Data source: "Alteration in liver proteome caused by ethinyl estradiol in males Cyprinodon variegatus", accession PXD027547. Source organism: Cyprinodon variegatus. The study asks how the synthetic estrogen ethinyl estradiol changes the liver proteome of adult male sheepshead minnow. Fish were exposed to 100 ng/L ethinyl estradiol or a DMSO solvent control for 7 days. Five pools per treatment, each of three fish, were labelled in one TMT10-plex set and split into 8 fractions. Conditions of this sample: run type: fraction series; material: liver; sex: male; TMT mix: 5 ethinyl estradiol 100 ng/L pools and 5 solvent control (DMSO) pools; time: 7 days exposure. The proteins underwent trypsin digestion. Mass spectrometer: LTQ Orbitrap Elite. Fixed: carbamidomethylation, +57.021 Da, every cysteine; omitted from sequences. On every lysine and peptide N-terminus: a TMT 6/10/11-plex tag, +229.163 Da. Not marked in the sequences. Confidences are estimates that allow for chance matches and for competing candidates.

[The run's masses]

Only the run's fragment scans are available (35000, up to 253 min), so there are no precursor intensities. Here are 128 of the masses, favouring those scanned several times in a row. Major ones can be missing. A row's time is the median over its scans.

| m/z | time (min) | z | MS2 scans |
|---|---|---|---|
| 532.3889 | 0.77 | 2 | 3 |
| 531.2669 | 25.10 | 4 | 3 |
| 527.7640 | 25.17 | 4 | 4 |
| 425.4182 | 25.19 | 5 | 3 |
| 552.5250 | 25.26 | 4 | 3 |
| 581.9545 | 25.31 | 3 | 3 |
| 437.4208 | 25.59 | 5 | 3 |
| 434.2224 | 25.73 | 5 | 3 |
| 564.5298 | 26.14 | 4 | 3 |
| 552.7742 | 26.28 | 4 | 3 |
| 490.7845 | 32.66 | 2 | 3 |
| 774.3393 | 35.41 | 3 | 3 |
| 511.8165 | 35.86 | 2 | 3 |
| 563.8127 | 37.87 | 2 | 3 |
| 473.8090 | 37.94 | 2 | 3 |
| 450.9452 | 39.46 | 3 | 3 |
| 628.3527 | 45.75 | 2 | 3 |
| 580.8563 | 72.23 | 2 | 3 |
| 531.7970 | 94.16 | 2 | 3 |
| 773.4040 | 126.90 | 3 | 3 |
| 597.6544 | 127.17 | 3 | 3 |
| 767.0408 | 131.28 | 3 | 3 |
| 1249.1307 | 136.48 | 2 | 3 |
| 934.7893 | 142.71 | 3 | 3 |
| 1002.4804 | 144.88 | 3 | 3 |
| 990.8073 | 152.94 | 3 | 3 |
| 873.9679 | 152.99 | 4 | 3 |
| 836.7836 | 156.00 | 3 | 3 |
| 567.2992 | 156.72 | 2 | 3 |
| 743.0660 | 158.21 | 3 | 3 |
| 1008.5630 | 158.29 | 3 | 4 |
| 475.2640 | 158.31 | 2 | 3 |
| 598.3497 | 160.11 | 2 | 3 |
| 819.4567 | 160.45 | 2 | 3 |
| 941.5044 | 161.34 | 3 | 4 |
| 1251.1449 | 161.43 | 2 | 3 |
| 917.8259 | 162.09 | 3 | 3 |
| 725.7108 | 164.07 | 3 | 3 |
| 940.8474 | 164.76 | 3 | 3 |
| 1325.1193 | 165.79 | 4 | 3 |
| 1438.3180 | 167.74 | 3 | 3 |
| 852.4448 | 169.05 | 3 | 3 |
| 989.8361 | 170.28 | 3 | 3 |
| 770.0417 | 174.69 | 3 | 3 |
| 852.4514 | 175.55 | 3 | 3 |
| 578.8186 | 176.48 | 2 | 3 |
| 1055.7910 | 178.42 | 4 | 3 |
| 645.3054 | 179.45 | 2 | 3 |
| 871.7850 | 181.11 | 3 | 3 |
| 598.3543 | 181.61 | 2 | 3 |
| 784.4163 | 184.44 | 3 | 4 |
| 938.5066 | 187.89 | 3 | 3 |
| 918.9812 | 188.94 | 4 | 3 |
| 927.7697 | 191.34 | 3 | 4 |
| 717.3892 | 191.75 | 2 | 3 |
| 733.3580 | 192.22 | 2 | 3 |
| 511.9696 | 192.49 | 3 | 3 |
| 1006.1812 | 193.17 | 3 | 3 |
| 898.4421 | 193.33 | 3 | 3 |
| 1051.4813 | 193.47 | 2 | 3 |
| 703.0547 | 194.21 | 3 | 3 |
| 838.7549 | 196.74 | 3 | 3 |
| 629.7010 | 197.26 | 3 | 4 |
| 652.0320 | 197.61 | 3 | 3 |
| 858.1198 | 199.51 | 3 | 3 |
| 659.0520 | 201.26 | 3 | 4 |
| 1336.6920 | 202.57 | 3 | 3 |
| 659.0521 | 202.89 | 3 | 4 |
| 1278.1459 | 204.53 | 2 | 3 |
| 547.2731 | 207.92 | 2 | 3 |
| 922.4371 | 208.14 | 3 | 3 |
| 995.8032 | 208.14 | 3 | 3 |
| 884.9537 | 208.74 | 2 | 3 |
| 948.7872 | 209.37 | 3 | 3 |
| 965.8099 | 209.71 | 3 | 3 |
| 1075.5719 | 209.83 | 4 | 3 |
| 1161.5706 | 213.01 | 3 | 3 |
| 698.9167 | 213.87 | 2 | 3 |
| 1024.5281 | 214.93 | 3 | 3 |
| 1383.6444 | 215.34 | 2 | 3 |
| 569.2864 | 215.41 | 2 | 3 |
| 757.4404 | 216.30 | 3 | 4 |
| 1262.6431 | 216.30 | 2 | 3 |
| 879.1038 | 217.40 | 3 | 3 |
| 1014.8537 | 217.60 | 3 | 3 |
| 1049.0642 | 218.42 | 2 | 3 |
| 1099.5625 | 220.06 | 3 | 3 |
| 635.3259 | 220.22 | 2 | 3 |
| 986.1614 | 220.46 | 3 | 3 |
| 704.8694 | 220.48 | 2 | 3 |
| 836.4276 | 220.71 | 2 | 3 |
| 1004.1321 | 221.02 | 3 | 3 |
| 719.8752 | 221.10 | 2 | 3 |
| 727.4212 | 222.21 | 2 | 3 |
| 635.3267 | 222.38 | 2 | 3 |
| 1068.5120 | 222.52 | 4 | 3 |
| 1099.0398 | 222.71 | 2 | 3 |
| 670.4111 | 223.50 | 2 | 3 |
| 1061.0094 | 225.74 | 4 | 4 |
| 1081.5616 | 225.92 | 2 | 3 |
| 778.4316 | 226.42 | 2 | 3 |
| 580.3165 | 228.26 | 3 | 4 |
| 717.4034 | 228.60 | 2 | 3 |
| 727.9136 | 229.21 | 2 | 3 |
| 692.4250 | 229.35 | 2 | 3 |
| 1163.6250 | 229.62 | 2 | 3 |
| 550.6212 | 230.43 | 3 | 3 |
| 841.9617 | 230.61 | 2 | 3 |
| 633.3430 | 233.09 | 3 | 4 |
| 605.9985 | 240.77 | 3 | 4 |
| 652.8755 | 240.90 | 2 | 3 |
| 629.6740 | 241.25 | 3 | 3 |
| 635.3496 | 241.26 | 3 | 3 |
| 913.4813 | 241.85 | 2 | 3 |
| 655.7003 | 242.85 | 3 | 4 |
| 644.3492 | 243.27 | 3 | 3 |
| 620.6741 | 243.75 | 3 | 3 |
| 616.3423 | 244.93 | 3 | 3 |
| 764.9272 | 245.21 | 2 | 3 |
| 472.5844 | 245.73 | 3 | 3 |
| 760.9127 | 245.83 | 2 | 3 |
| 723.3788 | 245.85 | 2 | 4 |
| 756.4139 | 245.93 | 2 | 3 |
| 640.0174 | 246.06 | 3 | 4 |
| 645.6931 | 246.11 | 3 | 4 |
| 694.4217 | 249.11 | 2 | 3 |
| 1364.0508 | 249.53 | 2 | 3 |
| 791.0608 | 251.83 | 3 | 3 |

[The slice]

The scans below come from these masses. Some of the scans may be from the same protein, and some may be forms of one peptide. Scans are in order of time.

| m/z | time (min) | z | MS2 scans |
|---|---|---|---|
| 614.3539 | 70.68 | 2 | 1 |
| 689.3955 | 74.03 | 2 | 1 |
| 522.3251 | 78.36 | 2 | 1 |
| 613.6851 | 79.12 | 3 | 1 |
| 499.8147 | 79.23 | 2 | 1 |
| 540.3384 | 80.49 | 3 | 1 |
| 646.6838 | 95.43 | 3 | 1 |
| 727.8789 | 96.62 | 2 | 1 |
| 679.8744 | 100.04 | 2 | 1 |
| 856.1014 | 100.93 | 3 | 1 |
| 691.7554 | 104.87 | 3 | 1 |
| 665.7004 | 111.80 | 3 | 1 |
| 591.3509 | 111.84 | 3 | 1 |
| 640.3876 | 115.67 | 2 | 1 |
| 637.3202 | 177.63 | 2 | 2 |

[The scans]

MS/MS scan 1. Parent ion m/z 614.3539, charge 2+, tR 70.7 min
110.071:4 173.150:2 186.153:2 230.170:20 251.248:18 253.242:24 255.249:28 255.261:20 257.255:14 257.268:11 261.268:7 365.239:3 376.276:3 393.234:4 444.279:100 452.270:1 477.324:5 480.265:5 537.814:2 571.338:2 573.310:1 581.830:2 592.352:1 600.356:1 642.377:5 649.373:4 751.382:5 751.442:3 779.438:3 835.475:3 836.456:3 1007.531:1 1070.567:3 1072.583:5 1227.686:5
Fragment ions:
* 230.170 = whole tag
* 365.239 = a1
* 376.276 = y1
* 393.234 = b1
* 452.270 = a2
* 477.324 = y2
* 480.265 = b2
* 592.352 = y3
* 649.373 = y4
* 751.382 = b5
* 835.475 = y6
Likeliest peptide: YSVGDTK
Confidence: 90%
From: glutaminase (A0A3Q2EB62)

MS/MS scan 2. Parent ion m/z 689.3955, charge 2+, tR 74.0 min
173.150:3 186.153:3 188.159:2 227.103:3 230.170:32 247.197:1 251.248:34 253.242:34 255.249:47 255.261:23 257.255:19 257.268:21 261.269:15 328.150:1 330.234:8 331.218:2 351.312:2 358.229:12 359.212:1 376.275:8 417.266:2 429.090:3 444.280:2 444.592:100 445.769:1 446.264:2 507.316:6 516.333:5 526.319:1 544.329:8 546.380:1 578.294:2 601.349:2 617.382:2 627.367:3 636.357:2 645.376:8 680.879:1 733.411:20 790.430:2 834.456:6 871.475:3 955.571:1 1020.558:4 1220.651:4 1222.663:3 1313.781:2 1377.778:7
Fragment ions:
* 230.170 = whole tag
* 328.150 = internal TPE
* 330.234 = a1
* 358.229 = b1
* 376.275 = y1
* 417.266 = a2
* 507.316 = y2
* 516.333 = a3
* 526.319 = b3-H2O
* 544.329 = b3
* 617.382 = a4
* 627.367 = b4-H2O
* 636.357 = y3
* 645.376 = b4
* 680.879 = precursor-NH3++
* 733.411 = y4
* 834.456 = y5
* 871.475 = b6
* 1020.558 = y7
* 1377.778 = precursor
Likeliest peptide: QSVTPEMK
Confidence: 99%
From: Phosphomannomutase (A0A3Q2DTR4)

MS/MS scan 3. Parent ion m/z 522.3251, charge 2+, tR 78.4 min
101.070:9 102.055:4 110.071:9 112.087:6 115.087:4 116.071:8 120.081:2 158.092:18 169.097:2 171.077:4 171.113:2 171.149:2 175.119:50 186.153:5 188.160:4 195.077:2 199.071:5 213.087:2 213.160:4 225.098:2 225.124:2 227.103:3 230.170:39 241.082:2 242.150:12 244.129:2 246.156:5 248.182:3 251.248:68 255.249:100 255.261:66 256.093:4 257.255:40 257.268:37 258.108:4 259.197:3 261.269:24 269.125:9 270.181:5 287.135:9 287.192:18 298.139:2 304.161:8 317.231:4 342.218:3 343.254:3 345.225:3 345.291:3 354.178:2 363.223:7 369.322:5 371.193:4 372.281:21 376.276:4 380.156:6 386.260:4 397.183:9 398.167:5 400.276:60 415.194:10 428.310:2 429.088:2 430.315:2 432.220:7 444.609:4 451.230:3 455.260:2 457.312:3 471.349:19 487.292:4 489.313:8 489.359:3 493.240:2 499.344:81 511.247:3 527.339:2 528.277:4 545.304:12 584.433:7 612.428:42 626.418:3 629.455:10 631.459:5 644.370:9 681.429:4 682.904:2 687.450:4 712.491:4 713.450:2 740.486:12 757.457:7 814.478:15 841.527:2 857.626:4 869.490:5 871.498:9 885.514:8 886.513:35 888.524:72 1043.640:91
Fragment ions:
* 101.070 = immonium Q
* 102.055 = immonium E
* 112.087 = immonium R-NH3
* 158.092 = y1-NH3
* 175.119 = y1
* 230.170 = whole tag
* 259.197 = a1
* 287.135 = y2-NH3
* 287.192 = b1
* 304.161 = y2
* 371.193 = internal LQE
* 372.281 = a2
* 400.276 = b2
* 415.194 = y3-NH3
* 432.220 = y3
* 471.349 = a3
* 499.344 = b3
* 528.277 = y4-NH3
* 545.304 = y4
* 584.433 = a4
* 612.428 = b4
* 644.370 = y5
* 712.491 = a5
* 740.486 = b5
* 757.457 = y6
* 1043.640 = precursor
Likeliest peptide: GLVLQER
Confidence: 99%
From: Microsomal triglyceride transfer protein (A0A3Q2CVG4)

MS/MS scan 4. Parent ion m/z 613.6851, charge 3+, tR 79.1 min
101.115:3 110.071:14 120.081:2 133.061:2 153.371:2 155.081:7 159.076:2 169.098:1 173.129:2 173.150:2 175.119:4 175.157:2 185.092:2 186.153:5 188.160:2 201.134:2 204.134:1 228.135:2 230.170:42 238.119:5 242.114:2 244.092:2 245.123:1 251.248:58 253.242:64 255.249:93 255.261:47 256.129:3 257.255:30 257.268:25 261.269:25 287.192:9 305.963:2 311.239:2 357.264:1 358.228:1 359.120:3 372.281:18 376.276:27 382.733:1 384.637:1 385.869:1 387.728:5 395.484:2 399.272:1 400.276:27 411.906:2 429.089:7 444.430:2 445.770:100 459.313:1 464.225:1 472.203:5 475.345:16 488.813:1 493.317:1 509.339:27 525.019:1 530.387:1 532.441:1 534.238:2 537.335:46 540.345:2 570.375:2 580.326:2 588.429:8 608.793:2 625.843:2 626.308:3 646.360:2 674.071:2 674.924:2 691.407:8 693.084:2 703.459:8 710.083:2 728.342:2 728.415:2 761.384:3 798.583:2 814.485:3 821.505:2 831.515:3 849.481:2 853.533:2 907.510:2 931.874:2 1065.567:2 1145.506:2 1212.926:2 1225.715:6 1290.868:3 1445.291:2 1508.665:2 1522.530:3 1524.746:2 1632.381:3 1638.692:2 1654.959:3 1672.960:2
Fragment ions:
* 110.071 = immonium H
* 230.170 = whole tag
* 238.119 = internal PGT-H2O
* 256.129 = internal PGT
* 287.192 = b1
* 359.120 = internal DQD
* 372.281 = a2
* 376.276 = y1
* 387.728 = b6-H2O++
* 400.276 = b2
* 472.203 = internal DQDL
* 475.345 = y2
* 509.339 = a3
* 537.335 = b3
* 588.429 = y3
* 626.308 = b10++
* 691.407 = b5
* 703.459 = y4
* 814.485 = y5-NH3
* 831.515 = y5
Likeliest peptide: GLHPGTTDQDLVK
Confidence: 99%
From: RNA binding motif, single stranded interacting protein 2b (A0A3Q2CY75)

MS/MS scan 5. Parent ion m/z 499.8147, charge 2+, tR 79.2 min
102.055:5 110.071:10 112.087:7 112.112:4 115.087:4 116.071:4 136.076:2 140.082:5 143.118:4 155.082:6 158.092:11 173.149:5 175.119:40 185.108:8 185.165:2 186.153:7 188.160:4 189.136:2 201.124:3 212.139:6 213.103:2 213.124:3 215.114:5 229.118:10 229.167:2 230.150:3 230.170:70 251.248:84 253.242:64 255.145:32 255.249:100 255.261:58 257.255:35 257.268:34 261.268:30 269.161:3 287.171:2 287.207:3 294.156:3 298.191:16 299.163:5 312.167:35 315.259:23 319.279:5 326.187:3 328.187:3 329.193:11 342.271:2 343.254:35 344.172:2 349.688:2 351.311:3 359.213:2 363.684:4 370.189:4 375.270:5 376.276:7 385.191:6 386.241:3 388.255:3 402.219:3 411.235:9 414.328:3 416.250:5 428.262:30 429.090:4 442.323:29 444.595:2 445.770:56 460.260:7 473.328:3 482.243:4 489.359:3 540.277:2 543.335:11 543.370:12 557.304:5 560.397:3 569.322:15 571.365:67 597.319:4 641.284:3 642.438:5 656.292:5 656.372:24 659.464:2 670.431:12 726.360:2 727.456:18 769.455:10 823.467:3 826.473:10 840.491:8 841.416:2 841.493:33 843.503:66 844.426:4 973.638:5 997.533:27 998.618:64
Fragment ions:
* 102.055 = immonium E
* 112.087 = immonium R-NH3
* 158.092 = y1-NH3
* 175.119 = y1
* 230.170 = whole tag
* 255.145 = y2-NH3
* 312.167 = y3-NH3
* 315.259 = a1
* 328.187 = internal VEV
* 329.193 = y3
* 343.254 = b1
* 411.235 = y4-NH3
* 414.328 = a2
* 428.262 = y4
* 442.323 = b2
* 540.277 = y5-NH3
* 543.370 = a3
* 557.304 = y5
* 571.365 = b3
* 642.438 = a4
* 656.372 = y6
* 670.431 = b4
* 727.456 = b5
* 998.618 = precursor
Likeliest peptide: IVEVGPR
Confidence: 99%
From: hydroxymethylglutaryl-CoA lyase (A0A3Q2CNW6)

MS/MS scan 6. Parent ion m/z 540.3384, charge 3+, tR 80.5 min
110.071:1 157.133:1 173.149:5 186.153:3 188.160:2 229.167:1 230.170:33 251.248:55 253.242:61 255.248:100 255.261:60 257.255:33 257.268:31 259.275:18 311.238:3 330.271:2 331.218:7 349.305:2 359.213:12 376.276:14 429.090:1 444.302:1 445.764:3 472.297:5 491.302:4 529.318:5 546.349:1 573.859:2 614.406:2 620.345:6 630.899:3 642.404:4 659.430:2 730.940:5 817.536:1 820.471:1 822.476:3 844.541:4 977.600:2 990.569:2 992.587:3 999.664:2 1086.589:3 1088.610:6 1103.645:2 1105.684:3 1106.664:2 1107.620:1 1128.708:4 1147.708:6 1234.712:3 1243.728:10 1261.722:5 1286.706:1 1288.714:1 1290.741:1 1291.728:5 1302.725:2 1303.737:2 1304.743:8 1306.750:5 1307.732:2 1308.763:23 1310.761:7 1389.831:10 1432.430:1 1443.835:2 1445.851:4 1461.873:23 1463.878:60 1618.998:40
Fragment ions:
* 230.170 = whole tag
* 331.218 = a1
* 359.213 = b1
* 376.276 = y1
* 444.302 = a2
* 472.297 = b2
* 491.302 = y2
* 529.318 = b3
* 614.406 = a4
* 620.345 = y3
* 630.899 = y7++
* 642.404 = b4
* 977.600 = y4
* 999.664 = b5
* 1128.708 = b6
* 1147.708 = y6
* 1243.728 = b7
* 1618.998 = precursor
Likeliest peptide: ELGLKEDK
Confidence: 90%
From: Acetyl-CoA acetyltransferase 2 (A0A3Q2DLV3)

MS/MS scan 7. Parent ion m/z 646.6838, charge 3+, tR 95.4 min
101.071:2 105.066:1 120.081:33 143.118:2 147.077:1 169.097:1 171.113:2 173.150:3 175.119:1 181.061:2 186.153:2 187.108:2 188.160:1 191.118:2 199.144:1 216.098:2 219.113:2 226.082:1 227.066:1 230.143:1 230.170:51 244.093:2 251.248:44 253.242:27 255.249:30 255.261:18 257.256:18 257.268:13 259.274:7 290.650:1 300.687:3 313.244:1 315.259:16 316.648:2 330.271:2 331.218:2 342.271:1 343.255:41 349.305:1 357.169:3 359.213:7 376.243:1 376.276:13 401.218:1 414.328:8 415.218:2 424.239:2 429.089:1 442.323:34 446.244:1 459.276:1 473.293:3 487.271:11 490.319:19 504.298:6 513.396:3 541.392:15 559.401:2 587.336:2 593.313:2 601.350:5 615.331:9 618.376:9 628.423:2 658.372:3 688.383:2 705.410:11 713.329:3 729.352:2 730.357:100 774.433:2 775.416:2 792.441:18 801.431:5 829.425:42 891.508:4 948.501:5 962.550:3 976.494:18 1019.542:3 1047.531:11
Fragment ions:
* 101.071 = immonium Q
* 120.081 = immonium F
* 143.118 = internal AV-CO
* 169.097 = internal VS-H2O
* 171.113 = internal AV
* 187.108 = internal VS
* 191.118 = internal FA-CO
* 216.098 = internal SQ
* 219.113 = internal FA
* 230.170 = whole tag
* 244.093 = internal QD
* 331.218 = a1
* 359.213 = b1
* 376.276 = y1
* 459.276 = a2
* 473.293 = y2-NH3
* 487.271 = b2
* 490.319 = y2
* 587.336 = a3
* 601.350 = y3-NH3
* 615.331 = b3
* 618.376 = y3
* 688.383 = y4-NH3
* 705.410 = y4
* 713.329 = b4-NH3
* 730.357 = b4
* 774.433 = y5-H2O
* 775.416 = y5-NH3
* 792.441 = y5
* 801.431 = a5
* 829.425 = b5
* 891.508 = y6
* 948.501 = a6
* 962.550 = y7
* 976.494 = b6
* 1019.542 = a7
* 1047.531 = b7
Likeliest peptide: EQQDVFAVSSQNK
Confidence: 99%
From: Acetyl-CoA acetyltransferase 2 (A0A3Q2DLV3)

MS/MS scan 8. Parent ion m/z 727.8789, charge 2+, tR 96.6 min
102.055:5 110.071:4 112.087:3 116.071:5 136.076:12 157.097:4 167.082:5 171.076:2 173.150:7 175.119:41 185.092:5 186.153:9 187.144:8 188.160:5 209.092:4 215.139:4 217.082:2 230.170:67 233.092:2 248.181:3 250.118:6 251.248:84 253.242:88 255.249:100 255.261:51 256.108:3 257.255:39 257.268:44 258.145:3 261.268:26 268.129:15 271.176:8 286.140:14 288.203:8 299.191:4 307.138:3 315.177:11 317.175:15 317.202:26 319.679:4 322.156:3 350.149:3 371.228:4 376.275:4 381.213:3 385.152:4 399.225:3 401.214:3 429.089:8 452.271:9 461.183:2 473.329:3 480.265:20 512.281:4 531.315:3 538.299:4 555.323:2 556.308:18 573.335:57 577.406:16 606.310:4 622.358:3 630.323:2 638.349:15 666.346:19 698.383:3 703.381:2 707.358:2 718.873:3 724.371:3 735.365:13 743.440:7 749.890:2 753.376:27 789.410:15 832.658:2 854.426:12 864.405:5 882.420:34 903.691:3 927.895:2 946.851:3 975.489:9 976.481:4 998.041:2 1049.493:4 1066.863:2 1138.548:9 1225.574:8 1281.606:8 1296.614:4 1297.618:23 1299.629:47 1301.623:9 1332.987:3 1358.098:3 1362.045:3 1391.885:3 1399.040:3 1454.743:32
Fragment ions:
* 102.055 = immonium E
* 112.087 = immonium R-NH3
* 136.076 = immonium Y
* 175.119 = y1
* 230.170 = whole tag
* 268.129 = internal PST-H2O
* 271.176 = y2-NH3
* 286.140 = internal PST
* 288.203 = y2
* 317.202 = b1
* 399.225 = internal PSTI
* 452.271 = a2
* 480.265 = b2
* 555.323 = y5-H2O
* 556.308 = y5-NH3
* 573.335 = y5
* 638.349 = a3
* 666.346 = b3
* 718.873 = precursor-H2O++
* 735.365 = b4-H2O
* 753.376 = b4
* 789.410 = y7
* 854.426 = a5
* 864.405 = b5-H2O
* 882.420 = b5
* 975.489 = y8
* 1138.548 = y9
* 1454.743 = precursor
Likeliest peptide: SYWSEPSTIR
Confidence: 99%
From: Microsomal triglyceride transfer protein (A0A3Q2CVG4)

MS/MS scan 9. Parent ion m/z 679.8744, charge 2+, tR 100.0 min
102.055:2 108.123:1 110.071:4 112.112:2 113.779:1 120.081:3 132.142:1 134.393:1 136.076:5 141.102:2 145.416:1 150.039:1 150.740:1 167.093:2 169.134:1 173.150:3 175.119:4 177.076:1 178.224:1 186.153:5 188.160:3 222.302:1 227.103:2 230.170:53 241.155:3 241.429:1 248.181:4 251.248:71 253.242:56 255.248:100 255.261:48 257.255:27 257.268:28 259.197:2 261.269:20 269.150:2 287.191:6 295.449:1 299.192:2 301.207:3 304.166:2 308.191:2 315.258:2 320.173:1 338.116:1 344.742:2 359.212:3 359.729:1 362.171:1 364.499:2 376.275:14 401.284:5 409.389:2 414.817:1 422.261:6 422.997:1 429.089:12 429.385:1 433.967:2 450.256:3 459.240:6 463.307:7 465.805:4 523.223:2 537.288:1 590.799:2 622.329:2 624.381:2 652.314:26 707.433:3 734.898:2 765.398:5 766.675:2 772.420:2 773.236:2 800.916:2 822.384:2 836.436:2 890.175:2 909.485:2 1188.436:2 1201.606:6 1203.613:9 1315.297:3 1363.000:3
Fragment ions:
* 136.076 = immonium Y
* 230.170 = whole tag
* 259.197 = a1
* 287.191 = b1
* 376.275 = y1
* 422.261 = a2
* 450.256 = b2
* 463.307 = y2
* 537.288 = b3
* 652.314 = b4
* 707.433 = y4
* 765.398 = b5
* 909.485 = y6
Likeliest peptide: GYSDLMSK
Confidence: 90%
From: Microsomal triglyceride transfer protein (A0A3Q2CVG4)

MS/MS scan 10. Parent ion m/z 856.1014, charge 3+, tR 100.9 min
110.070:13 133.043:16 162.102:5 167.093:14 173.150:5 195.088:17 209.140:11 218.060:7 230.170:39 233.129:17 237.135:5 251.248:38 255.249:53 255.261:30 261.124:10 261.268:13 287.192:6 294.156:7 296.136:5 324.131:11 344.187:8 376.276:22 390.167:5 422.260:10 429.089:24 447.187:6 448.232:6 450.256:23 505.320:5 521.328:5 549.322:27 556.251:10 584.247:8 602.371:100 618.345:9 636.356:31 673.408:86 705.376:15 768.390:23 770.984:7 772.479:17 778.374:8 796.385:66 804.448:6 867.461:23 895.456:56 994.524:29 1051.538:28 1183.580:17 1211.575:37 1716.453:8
Fragment ions:
* 110.070 = immonium H
* 133.043 = immonium C(cam)
* 167.093 = internal GH-CO
* 195.088 = internal GH
* 209.140 = internal HV-CO
* 218.060 = internal GC
* 230.170 = whole tag
* 233.129 = internal PY-CO
* 237.135 = internal HV
* 261.124 = internal PY
* 287.192 = b1
* 294.156 = internal GHV
* 324.131 = internal EGH
* 376.276 = y1
* 390.167 = internal PYE
* 422.260 = a2
* 447.187 = internal PYEG
* 450.256 = b2
* 505.320 = y2
* 521.328 = a3
* 549.322 = b3
* 584.247 = internal PYEGH
* 602.371 = y3
* 618.345 = b4-H2O
* 636.356 = b4
* 673.408 = y4
* 768.390 = a5
* 772.479 = y5
* 778.374 = b5-H2O
* 796.385 = b5
* 867.461 = a6
* 895.456 = b6
* 994.524 = b7
* 1051.538 = b8
* 1183.580 = a9
* 1211.575 = b9
Likeliest peptide: GYVSCVVGCPYEGHVAPEK
Confidence: 99%
From: hydroxymethylglutaryl-CoA lyase (A0A3Q2CNW6)

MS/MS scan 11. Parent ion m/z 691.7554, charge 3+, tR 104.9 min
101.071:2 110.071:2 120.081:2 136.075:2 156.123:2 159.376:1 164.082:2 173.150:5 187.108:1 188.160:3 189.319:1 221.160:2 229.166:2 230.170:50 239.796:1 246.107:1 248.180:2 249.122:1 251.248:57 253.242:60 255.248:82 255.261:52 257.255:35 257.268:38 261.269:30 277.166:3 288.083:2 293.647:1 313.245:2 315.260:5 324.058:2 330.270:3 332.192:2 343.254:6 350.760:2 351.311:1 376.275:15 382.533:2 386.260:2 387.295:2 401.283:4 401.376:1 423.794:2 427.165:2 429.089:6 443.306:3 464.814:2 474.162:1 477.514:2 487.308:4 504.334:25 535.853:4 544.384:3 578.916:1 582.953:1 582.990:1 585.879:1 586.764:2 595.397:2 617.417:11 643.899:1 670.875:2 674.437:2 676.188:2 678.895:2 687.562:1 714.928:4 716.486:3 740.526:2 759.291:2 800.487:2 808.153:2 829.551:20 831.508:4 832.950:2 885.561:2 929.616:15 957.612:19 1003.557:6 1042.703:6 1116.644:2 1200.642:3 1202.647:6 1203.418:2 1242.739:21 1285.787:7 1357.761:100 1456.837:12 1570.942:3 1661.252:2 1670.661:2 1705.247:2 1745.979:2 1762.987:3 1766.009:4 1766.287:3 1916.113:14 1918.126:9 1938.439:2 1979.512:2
Fragment ions:
* 101.071 = immonium Q
* 230.170 = whole tag
* 288.083 = internal GDD
* 315.260 = a1
* 343.254 = b1
* 350.760 = b2++
* 376.275 = y1
* 487.308 = y2-NH3
* 504.334 = y2
* 535.853 = b5++
* 617.417 = y3
* 670.875 = b8-NH3++
* 716.486 = y4
* 829.551 = b3
* 831.508 = y5
* 929.616 = a4
* 957.612 = b4
* 1003.557 = y7
* 1116.644 = y8
* 1242.739 = b7
* 1357.761 = b8
* 1456.837 = b9
Likeliest peptide: IKEQLGDDVIQK
Confidence: 99%
From: Phosphomannomutase (A0A3Q2DTR4)

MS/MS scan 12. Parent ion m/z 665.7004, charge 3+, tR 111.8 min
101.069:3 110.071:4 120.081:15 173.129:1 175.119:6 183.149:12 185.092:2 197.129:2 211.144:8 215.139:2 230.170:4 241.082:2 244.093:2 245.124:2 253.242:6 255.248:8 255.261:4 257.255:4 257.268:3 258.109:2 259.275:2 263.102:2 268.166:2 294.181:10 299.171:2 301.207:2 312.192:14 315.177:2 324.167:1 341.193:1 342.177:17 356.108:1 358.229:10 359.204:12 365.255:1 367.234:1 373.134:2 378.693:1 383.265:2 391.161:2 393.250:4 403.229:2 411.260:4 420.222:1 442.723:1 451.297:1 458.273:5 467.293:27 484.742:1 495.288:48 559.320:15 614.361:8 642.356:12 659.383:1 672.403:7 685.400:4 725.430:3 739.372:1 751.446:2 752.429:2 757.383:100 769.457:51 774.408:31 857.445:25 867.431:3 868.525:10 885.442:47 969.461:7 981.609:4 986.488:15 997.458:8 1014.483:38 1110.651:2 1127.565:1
Fragment ions:
* 101.069 = immonium Q
* 110.071 = immonium H
* 120.081 = immonium F
* 175.119 = y1
* 183.149 = internal PI-CO
* 185.092 = internal PS
* 197.129 = internal VP
* 211.144 = internal PI
* 215.139 = internal IT
* 230.170 = whole tag
* 244.093 = internal DQ
* 245.124 = y2-NH3
* 258.109 = internal QE
* 263.102 = internal FD
* 294.181 = internal PIT-H2O
* 301.207 = b1
* 312.192 = internal PIT
* 341.193 = y3-H2O
* 342.177 = y3-NH3
* 358.229 = b2
* 359.204 = y3
* 373.134 = internal DQE
* 391.161 = internal FDQ
* 411.260 = internal VPIT
* 458.273 = y4
* 467.293 = a3
* 495.288 = b3
* 559.320 = y5
* 614.361 = a4
* 642.356 = b4
* 672.403 = y6
* 739.372 = b5-H2O
* 751.446 = y7-H2O
* 752.429 = y7-NH3
* 757.383 = b5
* 769.457 = y7
* 857.445 = a6
* 867.431 = b6-H2O
* 868.525 = y8
* 885.442 = b6
* 981.609 = y9
* 986.488 = a7
* 997.458 = b7-NH3
* 1014.483 = b7
* 1110.651 = y10
* 1127.565 = b8
Likeliest peptide: AGHFDQEIVPITVPSR
Confidence: 99%
From: Acetyl-CoA acetyltransferase 2 (A0A3Q2DLV3)

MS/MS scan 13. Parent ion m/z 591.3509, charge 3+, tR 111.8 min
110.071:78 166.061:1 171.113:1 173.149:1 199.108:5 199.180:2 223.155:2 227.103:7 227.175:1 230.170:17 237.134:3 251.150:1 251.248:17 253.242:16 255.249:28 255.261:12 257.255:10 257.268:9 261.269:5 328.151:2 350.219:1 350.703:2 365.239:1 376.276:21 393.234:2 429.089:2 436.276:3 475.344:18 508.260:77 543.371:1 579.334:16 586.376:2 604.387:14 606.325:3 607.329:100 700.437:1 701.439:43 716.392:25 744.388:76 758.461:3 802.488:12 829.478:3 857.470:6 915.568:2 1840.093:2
Fragment ions:
* 110.071 = immonium H
* 171.113 = internal TP-CO
* 199.108 = internal TP
* 199.180 = internal LI-CO
* 223.155 = internal HL-CO
* 227.103 = internal PE
* 227.175 = internal LI
* 230.170 = whole tag
* 237.134 = internal VH
* 251.150 = internal HL
* 328.151 = internal TPE
* 350.219 = internal VHL
* 365.239 = a1
* 376.276 = y1
* 393.234 = b1
* 475.344 = y2
* 508.260 = b2
* 579.334 = a3
* 586.376 = y3-H2O
* 604.387 = y3
* 607.329 = b3
* 701.439 = y4
* 716.392 = a4
* 744.388 = b4
* 802.488 = y5
* 829.478 = a5
* 857.470 = b5
* 915.568 = y6
Likeliest peptide: YDVHLITPEVK
Confidence: 99%
From: Microsomal triglyceride transfer protein (A0A3Q2CVG4)

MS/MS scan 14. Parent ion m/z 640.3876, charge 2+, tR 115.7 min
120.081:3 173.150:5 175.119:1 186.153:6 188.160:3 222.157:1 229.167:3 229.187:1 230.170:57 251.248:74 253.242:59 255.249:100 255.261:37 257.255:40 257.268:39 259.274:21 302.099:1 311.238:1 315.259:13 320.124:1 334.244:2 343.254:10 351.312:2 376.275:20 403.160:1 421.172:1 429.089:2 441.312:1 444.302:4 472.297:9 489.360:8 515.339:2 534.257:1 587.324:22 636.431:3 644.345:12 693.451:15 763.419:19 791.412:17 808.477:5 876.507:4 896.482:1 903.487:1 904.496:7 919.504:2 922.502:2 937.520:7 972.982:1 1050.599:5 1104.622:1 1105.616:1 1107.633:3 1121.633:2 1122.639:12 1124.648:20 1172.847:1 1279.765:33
Fragment ions:
* 120.081 = immonium F
* 230.170 = whole tag
* 302.099 = internal EDG
* 315.259 = a1
* 320.124 = internal DGF
* 343.254 = b1
* 376.275 = y1
* 444.302 = a2
* 472.297 = b2
* 489.360 = y2
* 587.324 = b3
* 636.431 = y3
* 644.345 = b4
* 693.451 = y4
* 763.419 = a5
* 791.412 = b5
* 808.477 = y5
* 876.507 = a6
* 904.496 = b6
* 919.504 = y6-H2O
* 937.520 = y6
* 1279.765 = precursor
Likeliest peptide: LEDGFIK
Confidence: 95%
From: Microsomal triglyceride transfer protein (A0A3Q2CVG4)

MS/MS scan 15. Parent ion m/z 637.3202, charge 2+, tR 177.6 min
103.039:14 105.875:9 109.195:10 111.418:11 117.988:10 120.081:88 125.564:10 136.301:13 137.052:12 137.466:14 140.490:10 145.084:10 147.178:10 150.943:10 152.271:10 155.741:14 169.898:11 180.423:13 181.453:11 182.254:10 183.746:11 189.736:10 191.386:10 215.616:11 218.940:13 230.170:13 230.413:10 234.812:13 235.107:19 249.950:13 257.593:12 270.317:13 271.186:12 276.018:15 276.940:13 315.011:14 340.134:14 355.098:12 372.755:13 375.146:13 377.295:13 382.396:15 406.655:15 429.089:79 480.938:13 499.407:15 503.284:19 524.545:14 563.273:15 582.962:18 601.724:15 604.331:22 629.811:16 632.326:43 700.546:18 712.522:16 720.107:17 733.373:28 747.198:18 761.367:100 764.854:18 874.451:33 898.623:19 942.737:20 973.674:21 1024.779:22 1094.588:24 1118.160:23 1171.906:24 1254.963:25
Fragment ions:
* 120.081 = immonium F
* 230.170 = whole tag
* 235.107 = y2-H2O
* 503.284 = b2
* 604.331 = a3
* 632.326 = b3
* 733.373 = a4
* 761.367 = b4
* 874.451 = b5
Likeliest peptide: LCEELFFS
Confidence: 40%
From: Phosphomannomutase (A0A3Q2DTR4), if the peptide is right

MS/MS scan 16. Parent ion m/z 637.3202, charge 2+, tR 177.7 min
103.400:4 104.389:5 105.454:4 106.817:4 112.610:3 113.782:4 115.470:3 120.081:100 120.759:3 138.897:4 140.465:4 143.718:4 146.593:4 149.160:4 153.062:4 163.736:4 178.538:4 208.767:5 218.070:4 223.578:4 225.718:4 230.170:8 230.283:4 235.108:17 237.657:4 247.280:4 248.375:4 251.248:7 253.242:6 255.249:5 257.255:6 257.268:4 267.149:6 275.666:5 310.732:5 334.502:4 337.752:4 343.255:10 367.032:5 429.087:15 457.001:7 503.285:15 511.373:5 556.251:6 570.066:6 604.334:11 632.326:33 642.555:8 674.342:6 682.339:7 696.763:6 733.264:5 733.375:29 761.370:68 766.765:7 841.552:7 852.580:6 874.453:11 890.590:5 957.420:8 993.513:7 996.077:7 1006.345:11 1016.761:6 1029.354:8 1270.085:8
Fragment ions:
* 120.081 = immonium F
* 230.170 = whole tag
* 235.108 = y2-H2O
* 343.255 = b1
* 503.285 = b2
* 604.334 = a3
* 632.326 = b3
* 733.375 = a4
* 761.370 = b4
* 874.453 = b5
Likeliest peptide: LCEELFFS
Confidence: 45%
From: Phosphomannomutase (A0A3Q2DTR4), if the peptide is right

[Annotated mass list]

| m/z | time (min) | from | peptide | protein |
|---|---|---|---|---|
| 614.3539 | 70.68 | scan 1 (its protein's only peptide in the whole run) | YSVGDTK | glutaminase (A0A3Q2EB62) (rests on one peptide) |
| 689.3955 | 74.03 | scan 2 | QSVTPEMK | Phosphomannomutase (A0A3Q2DTR4) |
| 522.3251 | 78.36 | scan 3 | GLVLQER | Microsomal triglyceride transfer protein (A0A3Q2CVG4) |
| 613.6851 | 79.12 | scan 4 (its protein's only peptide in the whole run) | GLHPGTTDQDLVK | RNA binding motif, single stranded interacting protein 2b (A0A3Q2CY75) (rests on one peptide) |
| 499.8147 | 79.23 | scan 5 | IVEVGPR | hydroxymethylglutaryl-CoA lyase (A0A3Q2CNW6) |
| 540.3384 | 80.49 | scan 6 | ELGLKEDK | Acetyl-CoA acetyltransferase 2 (A0A3Q2DLV3) |
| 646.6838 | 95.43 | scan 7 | EQQDVFAVSSQNK | Acetyl-CoA acetyltransferase 2 (A0A3Q2DLV3) |
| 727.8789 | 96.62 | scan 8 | SYWSEPSTIR | Microsomal triglyceride transfer protein (A0A3Q2CVG4) |
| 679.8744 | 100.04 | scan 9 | GYSDLMSK | Microsomal triglyceride transfer protein (A0A3Q2CVG4) |
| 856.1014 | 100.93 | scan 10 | GYVSCVVGCPYEGHVAPEK | hydroxymethylglutaryl-CoA lyase (A0A3Q2CNW6) |
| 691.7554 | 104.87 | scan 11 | IKEQLGDDVIQK | Phosphomannomutase (A0A3Q2DTR4) |
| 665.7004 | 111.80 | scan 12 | AGHFDQEIVPITVPSR | Acetyl-CoA acetyltransferase 2 (A0A3Q2DLV3) |
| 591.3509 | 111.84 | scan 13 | YDVHLITPEVK | Microsomal triglyceride transfer protein (A0A3Q2CVG4) |
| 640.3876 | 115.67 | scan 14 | LEDGFIK | Microsomal triglyceride transfer protein (A0A3Q2CVG4) |
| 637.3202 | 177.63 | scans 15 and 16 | LCEELFFS (only a guess) | Phosphomannomutase (A0A3Q2DTR4), if the peptide is right |

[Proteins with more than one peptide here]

- Scans 2 and 11: 2 peptides of Phosphomannomutase (A0A3Q2DTR4). These scans cover residues 25-32 and 55-66 of its 250 residues. Scans 15 and 16 may belong here too.
- Scans 3, 8, 9, 13 and 14: 5 peptides of Microsomal triglyceride transfer protein (A0A3Q2CVG4). These scans cover residues 140-149, 225-231, 389-395, 514-524 and 712-719 of its 889 residues.
- Scans 5 and 10: 2 peptides of hydroxymethylglutaryl-CoA lyase (A0A3Q2CNW6). These scans cover residues 49-55 and 180-198 of its 339 residues.
- Scans 6, 7 and 12: 3 peptides of Acetyl-CoA acetyltransferase 2 (A0A3Q2DLV3). These scans cover residues 174-186, 193-208 and 332-339 of its 438 residues.